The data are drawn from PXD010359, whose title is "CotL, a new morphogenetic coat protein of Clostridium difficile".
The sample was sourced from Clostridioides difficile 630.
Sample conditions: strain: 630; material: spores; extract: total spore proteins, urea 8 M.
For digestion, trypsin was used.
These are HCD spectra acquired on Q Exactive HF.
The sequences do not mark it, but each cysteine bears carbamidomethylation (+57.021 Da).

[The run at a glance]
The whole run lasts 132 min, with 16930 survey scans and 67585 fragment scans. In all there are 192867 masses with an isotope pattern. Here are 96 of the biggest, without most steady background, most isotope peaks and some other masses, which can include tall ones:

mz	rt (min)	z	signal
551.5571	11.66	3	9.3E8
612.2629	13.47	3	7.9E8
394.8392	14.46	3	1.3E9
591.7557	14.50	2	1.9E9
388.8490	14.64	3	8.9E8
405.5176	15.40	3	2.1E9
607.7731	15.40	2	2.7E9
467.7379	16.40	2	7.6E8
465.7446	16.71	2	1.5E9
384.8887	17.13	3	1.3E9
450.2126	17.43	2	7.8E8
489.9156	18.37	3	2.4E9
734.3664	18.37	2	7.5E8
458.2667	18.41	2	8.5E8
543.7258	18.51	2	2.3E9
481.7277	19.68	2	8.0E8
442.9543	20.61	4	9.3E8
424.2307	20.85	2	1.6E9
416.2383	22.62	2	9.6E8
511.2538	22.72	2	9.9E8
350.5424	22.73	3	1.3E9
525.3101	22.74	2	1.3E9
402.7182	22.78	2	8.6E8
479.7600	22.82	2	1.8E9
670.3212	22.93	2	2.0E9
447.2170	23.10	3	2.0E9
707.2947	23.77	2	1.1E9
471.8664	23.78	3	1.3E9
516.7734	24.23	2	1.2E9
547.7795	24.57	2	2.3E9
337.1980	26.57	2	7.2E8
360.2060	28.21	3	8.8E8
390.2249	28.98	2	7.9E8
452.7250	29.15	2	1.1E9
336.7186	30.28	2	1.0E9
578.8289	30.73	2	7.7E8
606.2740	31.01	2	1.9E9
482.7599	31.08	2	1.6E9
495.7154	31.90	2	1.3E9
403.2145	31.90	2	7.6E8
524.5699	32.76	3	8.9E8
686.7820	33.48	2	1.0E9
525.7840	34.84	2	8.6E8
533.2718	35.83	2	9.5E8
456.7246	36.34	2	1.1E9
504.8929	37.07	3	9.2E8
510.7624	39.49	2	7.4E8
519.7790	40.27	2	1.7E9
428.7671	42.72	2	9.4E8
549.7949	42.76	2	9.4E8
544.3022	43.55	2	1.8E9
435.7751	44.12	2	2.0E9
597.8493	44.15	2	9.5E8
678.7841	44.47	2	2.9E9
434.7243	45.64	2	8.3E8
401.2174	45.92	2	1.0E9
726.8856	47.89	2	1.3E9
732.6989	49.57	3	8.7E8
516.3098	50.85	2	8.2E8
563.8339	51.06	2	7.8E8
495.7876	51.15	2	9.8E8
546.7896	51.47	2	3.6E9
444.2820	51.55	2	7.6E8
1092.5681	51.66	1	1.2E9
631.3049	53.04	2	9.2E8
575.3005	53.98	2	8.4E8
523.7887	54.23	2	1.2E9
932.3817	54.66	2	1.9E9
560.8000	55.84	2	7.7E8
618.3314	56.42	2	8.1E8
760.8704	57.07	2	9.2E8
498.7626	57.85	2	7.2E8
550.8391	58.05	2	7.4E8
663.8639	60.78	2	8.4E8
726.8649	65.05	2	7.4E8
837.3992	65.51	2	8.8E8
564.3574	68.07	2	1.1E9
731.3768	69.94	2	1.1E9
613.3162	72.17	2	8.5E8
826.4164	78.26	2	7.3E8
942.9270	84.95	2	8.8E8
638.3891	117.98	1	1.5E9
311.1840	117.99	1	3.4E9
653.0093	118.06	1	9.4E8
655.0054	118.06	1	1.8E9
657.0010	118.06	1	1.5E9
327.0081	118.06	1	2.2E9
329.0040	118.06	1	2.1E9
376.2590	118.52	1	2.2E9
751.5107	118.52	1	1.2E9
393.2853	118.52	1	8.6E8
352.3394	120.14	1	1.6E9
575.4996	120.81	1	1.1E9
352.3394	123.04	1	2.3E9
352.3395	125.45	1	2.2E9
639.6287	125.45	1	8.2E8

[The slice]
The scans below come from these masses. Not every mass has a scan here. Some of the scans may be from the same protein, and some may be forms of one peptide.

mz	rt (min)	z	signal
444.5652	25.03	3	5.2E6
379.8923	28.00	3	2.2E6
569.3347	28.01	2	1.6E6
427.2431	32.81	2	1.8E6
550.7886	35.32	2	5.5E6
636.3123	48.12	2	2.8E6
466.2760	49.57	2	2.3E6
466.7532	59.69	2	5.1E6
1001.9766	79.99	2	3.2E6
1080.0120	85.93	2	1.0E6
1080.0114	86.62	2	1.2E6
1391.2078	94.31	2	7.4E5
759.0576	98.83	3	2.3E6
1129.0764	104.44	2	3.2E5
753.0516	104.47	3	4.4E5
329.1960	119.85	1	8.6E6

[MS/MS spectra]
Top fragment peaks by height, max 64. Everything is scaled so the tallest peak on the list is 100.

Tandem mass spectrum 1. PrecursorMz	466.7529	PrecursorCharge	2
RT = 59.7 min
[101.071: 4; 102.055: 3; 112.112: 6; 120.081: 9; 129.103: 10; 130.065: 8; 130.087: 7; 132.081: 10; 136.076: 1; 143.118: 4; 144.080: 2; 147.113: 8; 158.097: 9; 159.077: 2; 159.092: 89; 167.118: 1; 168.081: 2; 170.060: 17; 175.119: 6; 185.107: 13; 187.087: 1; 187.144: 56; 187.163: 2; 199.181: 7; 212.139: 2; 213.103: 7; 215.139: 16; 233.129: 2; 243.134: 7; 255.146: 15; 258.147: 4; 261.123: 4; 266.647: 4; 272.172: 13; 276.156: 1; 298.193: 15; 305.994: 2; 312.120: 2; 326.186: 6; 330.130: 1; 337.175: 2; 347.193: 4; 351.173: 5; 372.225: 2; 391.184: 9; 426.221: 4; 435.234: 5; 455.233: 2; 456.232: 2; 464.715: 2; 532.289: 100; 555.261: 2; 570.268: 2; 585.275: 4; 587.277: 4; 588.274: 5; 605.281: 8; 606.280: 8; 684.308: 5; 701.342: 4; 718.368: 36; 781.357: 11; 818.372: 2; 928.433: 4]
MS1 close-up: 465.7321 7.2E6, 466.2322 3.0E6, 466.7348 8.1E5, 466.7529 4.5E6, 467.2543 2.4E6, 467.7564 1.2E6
Possible sequences:
  TLWPYPR - 0.98
Peak labels: 175.119: y1; 272.172: y2; 435.234: y3; 532.289: y4; 266.647: y4^2; 718.368: y5; 215.139: b2; 255.146: y2-NH3; 701.342: y5-NH3; 351.173: y5-NH3^2; 187.144: a2; 233.129: internal PY-CO; 261.123: internal PY; 136.076: immonium Y; 159.092: immonium W

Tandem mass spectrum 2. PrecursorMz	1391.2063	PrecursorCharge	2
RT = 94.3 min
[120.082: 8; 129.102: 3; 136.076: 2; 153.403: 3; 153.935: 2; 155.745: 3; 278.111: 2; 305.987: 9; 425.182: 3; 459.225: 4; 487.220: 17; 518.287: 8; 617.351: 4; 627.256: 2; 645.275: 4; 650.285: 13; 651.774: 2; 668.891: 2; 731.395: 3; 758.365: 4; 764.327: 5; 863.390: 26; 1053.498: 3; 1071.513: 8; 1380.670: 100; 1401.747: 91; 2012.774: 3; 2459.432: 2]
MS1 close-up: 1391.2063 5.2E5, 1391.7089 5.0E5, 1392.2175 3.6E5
Possible sequences: unidentified

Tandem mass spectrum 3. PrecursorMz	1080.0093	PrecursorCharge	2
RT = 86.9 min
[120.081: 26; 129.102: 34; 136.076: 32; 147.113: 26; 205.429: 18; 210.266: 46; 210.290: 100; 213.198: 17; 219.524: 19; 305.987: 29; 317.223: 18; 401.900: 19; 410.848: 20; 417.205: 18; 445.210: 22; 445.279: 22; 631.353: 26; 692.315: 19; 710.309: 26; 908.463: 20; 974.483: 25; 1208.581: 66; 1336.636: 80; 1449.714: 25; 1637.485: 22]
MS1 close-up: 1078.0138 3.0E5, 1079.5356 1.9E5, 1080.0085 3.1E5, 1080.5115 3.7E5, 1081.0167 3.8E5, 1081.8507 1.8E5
Possible sequences:
  YGIGDGFIGAGQDNYWQAVK - 0.90
Peak labels: 147.113: y1; 317.223: y3; 445.279: y4; 631.353: y5; 908.463: y7; 1208.581: y10; 1336.636: y12; 1449.714: y13; 710.309: b7; 129.102: y1-H2O; 692.315: b7-H2O; 120.081: immonium F; 136.076: immonium Y

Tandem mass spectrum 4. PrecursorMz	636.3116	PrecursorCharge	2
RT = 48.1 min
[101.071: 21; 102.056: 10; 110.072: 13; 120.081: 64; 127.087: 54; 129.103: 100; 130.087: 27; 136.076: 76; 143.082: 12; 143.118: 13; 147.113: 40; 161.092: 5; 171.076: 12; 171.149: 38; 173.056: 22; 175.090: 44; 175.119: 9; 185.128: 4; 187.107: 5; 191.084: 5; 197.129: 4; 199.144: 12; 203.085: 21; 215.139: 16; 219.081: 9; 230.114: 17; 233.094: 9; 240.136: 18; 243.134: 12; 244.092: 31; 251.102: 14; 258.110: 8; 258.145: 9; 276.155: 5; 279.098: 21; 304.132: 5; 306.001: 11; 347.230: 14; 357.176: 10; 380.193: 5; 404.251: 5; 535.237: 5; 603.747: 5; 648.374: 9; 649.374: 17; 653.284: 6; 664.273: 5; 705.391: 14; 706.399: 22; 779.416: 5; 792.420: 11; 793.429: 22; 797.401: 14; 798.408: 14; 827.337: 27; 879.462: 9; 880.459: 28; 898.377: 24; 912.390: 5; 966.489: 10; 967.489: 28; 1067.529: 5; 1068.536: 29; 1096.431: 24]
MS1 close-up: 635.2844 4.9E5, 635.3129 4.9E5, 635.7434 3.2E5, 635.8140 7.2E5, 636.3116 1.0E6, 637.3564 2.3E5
Possible sequences:
  AMTSSSGPGFSLK selected as M+2 - 0.99
Peak labels: 147.113: y1; 347.230: y3; 648.374: y6; 705.391: y7; 792.420: y8; 879.462: y9; 966.489: y10; 1067.529: y11; 203.085: b2; 304.132: b3; 129.103: y1-H2O; 130.087: y1-NH3; 175.090: a2; 120.081: immonium F; 649.374: y6 13C; 706.399: y7 13C; 793.429: y8 13C; 880.459: y9 13C; 967.489: y10 13C; 1068.536: y11 13C

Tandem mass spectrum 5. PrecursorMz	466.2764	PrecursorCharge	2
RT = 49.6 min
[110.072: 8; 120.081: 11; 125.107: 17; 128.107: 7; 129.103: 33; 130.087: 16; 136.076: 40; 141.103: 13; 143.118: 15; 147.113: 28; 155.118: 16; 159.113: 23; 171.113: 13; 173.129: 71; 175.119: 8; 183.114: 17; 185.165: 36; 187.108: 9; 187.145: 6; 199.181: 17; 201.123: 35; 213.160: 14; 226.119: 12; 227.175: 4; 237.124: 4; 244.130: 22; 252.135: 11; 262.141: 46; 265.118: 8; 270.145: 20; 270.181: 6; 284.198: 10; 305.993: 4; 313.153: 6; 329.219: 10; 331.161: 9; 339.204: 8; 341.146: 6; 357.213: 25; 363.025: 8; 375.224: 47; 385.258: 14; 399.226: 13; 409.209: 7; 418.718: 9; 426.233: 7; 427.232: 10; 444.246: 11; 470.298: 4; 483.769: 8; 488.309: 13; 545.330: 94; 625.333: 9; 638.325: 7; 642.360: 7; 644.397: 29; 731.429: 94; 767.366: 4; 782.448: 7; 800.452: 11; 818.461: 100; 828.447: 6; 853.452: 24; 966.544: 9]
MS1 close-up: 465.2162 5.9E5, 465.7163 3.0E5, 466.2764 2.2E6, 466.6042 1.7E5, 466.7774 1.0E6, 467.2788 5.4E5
Possible sequences:
  LSSVGLLDK - 0.99
Peak labels: 147.113: y1; 262.141: y2; 375.224: y3; 488.309: y4; 545.330: y5; 644.397: y6; 731.429: y7; 818.461: y8; 201.123: b2; 444.246: b5; 129.103: y1-H2O; 130.087: y1-NH3; 244.130: y2-H2O; 357.213: y3-H2O; 470.298: y4-H2O; 800.452: y8-H2O; 183.114: b2-H2O; 270.145: b3-H2O; 426.233: b5-H2O; 173.129: a2; 143.118: internal GL-CO; 159.113: internal SV-CO; 171.113: internal GL; 187.108: internal SV; 199.181: internal LL-CO; 227.175: internal LL; 270.181: internal VGL; 284.198: internal GLL; 331.161: internal SSVG; 399.226: internal GLLD

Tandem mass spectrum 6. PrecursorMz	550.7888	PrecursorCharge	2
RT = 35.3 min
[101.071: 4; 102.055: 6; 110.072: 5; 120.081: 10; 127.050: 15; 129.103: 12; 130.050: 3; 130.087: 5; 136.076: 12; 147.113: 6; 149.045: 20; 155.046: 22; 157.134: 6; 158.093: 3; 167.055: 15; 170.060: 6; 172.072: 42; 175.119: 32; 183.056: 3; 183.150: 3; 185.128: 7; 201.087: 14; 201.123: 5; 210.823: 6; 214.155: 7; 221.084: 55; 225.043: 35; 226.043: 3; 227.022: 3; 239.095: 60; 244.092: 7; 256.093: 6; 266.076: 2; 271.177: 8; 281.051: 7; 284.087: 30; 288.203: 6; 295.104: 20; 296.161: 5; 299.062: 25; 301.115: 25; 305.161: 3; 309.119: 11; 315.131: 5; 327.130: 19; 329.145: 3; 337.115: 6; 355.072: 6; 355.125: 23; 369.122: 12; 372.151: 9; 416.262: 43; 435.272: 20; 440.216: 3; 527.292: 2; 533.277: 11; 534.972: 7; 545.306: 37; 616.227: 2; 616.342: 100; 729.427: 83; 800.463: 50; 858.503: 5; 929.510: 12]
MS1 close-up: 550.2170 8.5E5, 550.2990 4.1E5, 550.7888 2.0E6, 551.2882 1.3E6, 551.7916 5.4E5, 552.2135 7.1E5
Possible sequences:
  GNEALAEGAIR - 0.99
Peak labels: 175.119: y1; 288.203: y2; 416.262: y4; 545.306: y5; 616.342: y6; 729.427: y7; 800.463: y8; 929.510: y9; 172.072: b2; 301.115: b3; 372.151: b4; 158.093: y1-NH3; 271.177: y2-NH3; 527.292: y5-H2O; 155.046: b2-NH3; 284.087: b3-NH3; 355.125: b4-NH3; 157.134: internal AL-CO; 185.128: internal AL; 201.087: internal EA; 244.092: internal NE; 315.131: internal NEA; 329.145: internal AEGA; 102.055: immonium E

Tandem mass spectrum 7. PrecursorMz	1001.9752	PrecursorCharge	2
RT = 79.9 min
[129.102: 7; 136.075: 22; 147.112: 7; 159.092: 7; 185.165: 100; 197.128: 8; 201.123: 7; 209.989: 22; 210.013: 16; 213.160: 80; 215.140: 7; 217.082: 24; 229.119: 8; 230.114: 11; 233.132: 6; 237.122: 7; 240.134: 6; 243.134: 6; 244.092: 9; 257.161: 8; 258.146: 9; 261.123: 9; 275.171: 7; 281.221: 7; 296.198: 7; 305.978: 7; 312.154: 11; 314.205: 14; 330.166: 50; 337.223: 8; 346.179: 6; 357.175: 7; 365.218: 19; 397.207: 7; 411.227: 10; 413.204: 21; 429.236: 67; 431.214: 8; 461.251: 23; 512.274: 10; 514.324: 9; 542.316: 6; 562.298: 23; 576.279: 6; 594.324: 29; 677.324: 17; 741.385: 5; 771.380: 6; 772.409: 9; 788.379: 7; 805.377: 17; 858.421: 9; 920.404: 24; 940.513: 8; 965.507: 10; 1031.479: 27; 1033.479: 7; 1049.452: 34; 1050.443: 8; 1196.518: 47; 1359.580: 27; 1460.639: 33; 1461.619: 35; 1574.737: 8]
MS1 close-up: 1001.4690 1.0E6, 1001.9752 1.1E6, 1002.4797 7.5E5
Possible sequences:
  VITDITYFEDQDTWQK selected as M+1 - 0.99
Peak labels: 147.112: y1; 275.171: y2; 461.251: y3; 562.298: y4; 677.324: y5; 805.377: y6; 920.404: y7; 1049.452: y8; 1196.518: y9; 1359.580: y10; 1460.639: y11; 213.160: b2; 314.205: b3; 429.236: b4; 542.316: b5; 129.102: y1-H2O; 257.161: y2-H2O; 258.146: y2-NH3; 296.198: b3-H2O; 411.227: b4-H2O; 185.165: a2; 514.324: a5; 197.128: internal IT-H2O; 201.123: internal DI-CO; 215.140: internal IT; 217.082: internal TD; 229.119: internal DI; 244.092: internal DQ; 312.154: internal ITD-H2O; 330.166: internal ITD; 431.214: internal TDIT; 136.075: immonium Y; 159.092: immonium W

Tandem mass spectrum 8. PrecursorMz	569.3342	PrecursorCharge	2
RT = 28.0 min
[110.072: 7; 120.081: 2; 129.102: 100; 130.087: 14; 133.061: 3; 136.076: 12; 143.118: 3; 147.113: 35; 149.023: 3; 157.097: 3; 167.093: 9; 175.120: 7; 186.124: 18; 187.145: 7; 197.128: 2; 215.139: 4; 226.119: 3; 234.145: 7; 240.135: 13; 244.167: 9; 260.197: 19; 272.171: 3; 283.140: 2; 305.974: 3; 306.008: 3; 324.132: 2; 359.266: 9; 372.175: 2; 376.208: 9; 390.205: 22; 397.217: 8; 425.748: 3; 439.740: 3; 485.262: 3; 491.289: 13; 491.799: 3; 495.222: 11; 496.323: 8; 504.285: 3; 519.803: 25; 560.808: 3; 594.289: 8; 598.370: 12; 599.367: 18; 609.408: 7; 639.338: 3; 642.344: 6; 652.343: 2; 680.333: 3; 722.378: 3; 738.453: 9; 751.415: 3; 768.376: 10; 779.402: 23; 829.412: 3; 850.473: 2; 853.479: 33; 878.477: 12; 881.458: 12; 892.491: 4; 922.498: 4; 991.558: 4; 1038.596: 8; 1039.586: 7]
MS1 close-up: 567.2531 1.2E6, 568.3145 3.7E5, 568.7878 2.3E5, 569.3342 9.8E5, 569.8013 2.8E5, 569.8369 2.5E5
Possible sequences:
  VGKDELHVLK - 0.99
Peak labels: 147.113: y1; 260.197: y2; 359.266: y3; 496.323: y4; 609.408: y5; 738.453: y6; 853.479: y7; 491.289: y8^2; 1038.596: y9; 519.803: y9^2; 157.097: b2; 642.344: b6; 779.402: b7; 390.205: b7^2; 878.477: b8; 439.740: b8^2; 991.558: b9; 130.087: y1-NH3; 129.102: a2; 751.415: a7; 186.124: internal GK; 495.222: internal DELH; 110.072: immonium H

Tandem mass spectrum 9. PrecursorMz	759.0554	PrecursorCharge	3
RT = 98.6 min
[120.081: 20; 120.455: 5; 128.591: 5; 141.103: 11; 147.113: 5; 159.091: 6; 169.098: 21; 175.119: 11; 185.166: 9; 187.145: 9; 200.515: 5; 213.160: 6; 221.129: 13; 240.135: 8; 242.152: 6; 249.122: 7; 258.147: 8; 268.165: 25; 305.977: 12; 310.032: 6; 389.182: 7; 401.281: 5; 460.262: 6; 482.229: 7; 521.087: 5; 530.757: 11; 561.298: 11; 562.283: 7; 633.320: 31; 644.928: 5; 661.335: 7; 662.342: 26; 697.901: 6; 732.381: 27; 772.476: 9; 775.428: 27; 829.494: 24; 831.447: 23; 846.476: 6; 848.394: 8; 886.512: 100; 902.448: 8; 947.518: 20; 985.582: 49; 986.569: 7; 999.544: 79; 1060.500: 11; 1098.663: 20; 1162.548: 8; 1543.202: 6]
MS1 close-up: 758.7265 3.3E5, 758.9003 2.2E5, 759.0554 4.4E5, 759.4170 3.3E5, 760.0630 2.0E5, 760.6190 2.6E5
Possible sequences:
  QEGIAYWVSAGLPAVVACVQR selected as M+1 - 0.70
  Q(deam)EGIAYWVSAGLPAVVACVQR - 0.15
The extra dalton could be deamidation or an isotope peak.
Peak labels under the best match: 175.119: y1; 562.283: y4; 633.320: y5; 732.381: y6; 831.447: y7; 999.544: y9; 848.394: b7; 1162.548: b11; 482.229: b5-NH3; 240.135: internal VSA-H2O; 242.152: internal GIA; 258.147: internal VSA; 268.165: internal GLP; 159.091: immonium W
Another precursor seems to contribute: TFSAIGTYGMSVITAITAQNTK/3 at m/z 759.06, with 147.113: y1; 249.122: b2; 561.298: y5; 662.342: y6; 775.428: y7; 947.518: y9

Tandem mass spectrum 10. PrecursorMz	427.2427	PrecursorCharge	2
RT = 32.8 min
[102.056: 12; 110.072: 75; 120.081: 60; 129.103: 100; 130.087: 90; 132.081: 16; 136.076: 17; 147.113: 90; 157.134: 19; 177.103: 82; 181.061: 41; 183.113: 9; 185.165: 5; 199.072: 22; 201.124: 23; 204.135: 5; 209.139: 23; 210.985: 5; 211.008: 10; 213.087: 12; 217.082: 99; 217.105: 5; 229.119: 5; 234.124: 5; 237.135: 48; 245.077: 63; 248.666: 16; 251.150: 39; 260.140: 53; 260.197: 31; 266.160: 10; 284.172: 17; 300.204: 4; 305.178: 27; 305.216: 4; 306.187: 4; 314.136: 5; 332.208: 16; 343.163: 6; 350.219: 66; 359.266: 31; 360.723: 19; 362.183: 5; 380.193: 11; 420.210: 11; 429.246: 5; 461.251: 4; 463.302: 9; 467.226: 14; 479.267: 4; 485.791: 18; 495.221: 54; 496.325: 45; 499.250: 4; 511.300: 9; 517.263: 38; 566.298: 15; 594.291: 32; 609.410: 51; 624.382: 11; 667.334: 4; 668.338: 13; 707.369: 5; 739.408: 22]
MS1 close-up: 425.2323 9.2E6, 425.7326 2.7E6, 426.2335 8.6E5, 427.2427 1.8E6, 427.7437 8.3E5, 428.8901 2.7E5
Relative to scan 8, the neutral mass is about 284.18 Da lighter. The peaks in common include that scan's y1, y2, y3, y4 and y5. Shifted by that mass: that scan's b7 to 495.221 (b4 here), b8 to 594.291 (b5 here), b9 to 707.369 (b6 here).
Possible sequences:
  DELHVLK - 0.98
Peak labels: 147.113: y1; 260.197: y2; 359.266: y3; 496.325: y4; 248.666: y4^2; 609.410: y5; 245.077: b2; 495.221: b4; 594.291: b5; 707.369: b6; 129.103: y1-H2O; 130.087: y1-NH3; 360.723: y6-H2O^2; 217.082: a2; 467.226: a4; 566.298: a5; 209.139: internal HV-CO; 237.135: internal HV; 251.150: internal LH; 350.219: internal LHV; 362.183: internal ELH-H2O; 380.193: internal ELH; 463.302: internal LHVL; 102.056: immonium E; 110.072: immonium H

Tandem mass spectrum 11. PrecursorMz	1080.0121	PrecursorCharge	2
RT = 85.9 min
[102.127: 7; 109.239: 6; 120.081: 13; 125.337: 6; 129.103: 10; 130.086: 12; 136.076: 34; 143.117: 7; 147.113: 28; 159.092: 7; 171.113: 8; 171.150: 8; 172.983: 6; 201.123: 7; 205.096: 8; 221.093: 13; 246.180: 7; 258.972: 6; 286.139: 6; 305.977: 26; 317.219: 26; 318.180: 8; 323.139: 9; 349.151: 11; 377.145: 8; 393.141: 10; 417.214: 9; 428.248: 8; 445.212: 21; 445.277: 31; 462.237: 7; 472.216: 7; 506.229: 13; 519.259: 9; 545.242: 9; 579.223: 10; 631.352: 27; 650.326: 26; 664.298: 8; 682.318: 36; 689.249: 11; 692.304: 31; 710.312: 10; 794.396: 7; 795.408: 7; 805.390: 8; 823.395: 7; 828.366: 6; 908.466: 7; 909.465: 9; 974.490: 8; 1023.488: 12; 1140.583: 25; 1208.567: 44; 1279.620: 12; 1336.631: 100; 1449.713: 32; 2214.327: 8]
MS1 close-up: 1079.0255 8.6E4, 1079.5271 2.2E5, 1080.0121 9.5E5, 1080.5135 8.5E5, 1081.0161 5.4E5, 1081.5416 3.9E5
Same precursor as scan 3. The peaks in common include that scan's y1, y3, y4, y5, y7, y10, y12 and y13.
Possible sequences:
  YGIGDGFIGAGQDNYWQAVK - 0.99
Peak labels: 147.113: y1; 246.180: y2; 317.219: y3; 445.277: y4; 631.352: y5; 908.466: y7; 1023.488: y8; 1208.567: y10; 1279.620: y11; 1336.631: y12; 1449.713: y13; 221.093: b2; 506.229: b5; 710.312: b7; 823.395: b8; 129.103: y1-H2O; 130.086: y1-NH3; 428.248: y4-NH3; 545.242: b6-H2O; 692.304: b7-H2O; 805.390: b8-H2O; 682.318: a7; 795.408: a8; 143.117: internal GI-CO; 171.113: internal GI; 205.096: internal GF; 286.139: internal IGD; 318.180: internal GFI; 377.145: internal GDGF; 393.141: internal DNY; 579.223: internal DNYW; 120.081: immonium F; 136.076: immonium Y; 159.092: immonium W; 909.465: y7 13C

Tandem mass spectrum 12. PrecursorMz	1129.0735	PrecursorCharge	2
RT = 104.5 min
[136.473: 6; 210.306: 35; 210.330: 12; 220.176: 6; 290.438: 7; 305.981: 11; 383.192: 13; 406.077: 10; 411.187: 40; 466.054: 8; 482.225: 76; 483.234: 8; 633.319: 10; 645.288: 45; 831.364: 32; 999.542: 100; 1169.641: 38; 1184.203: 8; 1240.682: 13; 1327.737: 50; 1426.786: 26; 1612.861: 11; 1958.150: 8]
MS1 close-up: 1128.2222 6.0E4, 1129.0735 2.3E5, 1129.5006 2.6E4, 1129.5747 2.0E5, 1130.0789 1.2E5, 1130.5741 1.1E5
Possible sequences:
  (pyro)-QEGIAYWVSAGLPAVVACVQR - 0.90
Peak labels: 633.319: y5; 999.542: y9; 1169.641: y11; 1240.682: y12; 1426.786: y14; 1612.861: y15; 411.187: b4; 482.225: b5; 645.288: b6; 831.364: b7; 383.192: a4

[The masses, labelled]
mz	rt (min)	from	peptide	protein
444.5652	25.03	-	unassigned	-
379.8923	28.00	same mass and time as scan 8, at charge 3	VGKDELHVLK	ABC-type transport system, ATP-binding protein (Q18C48)
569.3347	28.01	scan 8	VGKDELHVLK	ABC-type transport system, ATP-binding protein (Q18C48)
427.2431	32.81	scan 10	DELHVLK	ABC-type transport system, ATP-binding protein (Q18C48)
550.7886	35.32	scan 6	GNEALAEGAIR	Flavodoxin/ferredoxin oxidoreductase alpha subunit (Q182B5)
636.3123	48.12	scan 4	AMTSSSGPGFSLK selected as M+2	Flavodoxin/ferredoxin oxidoreductase alpha subunit (Q182B5)
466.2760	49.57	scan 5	LSSVGLLDK	ABC-type transport system, ATP-binding protein (Q18C48)
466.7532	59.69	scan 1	TLWPYPR	Flavodoxin/ferredoxin oxidoreductase alpha subunit (Q182B5)
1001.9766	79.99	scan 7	VITDITYFEDQDTWQK selected as M+1	Flavodoxin/ferredoxin oxidoreductase alpha subunit (Q182B5)
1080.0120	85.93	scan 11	YGIGDGFIGAGQDNYWQAVK	Flavodoxin/ferredoxin oxidoreductase alpha subunit (Q182B5)
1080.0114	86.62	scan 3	YGIGDGFIGAGQDNYWQAVK	Flavodoxin/ferredoxin oxidoreductase alpha subunit (Q182B5)
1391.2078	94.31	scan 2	unassigned	-
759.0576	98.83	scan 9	QEGIAYWVSAGLPAVVACVQR selected as M+1 (uncertain)	Flavodoxin/ferredoxin oxidoreductase alpha subunit (Q182B5)
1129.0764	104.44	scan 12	(pyro)-QEGIAYWVSAGLPAVVACVQR	Flavodoxin/ferredoxin oxidoreductase alpha subunit (Q182B5)
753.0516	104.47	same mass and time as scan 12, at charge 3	(pyro)-QEGIAYWVSAGLPAVVACVQR	Flavodoxin/ferredoxin oxidoreductase alpha subunit (Q182B5)
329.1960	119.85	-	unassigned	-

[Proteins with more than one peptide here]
- Scans 1, 3, 4, 6, 7, 9, 11 and 12: 6 peptides of Flavodoxin/ferredoxin oxidoreductase alpha subunit (CD630_24290, Q182B5). These scans cover residues 8-18, 73-126, 207-222 and 281-287 of its 358 residues.
- Scans 5, 8 and 10: 3 peptides of ABC-type transport system, ATP-binding protein (CD630_15280, Q18C48). These scans cover residues 14-23 and 128-136 of its 224 residues.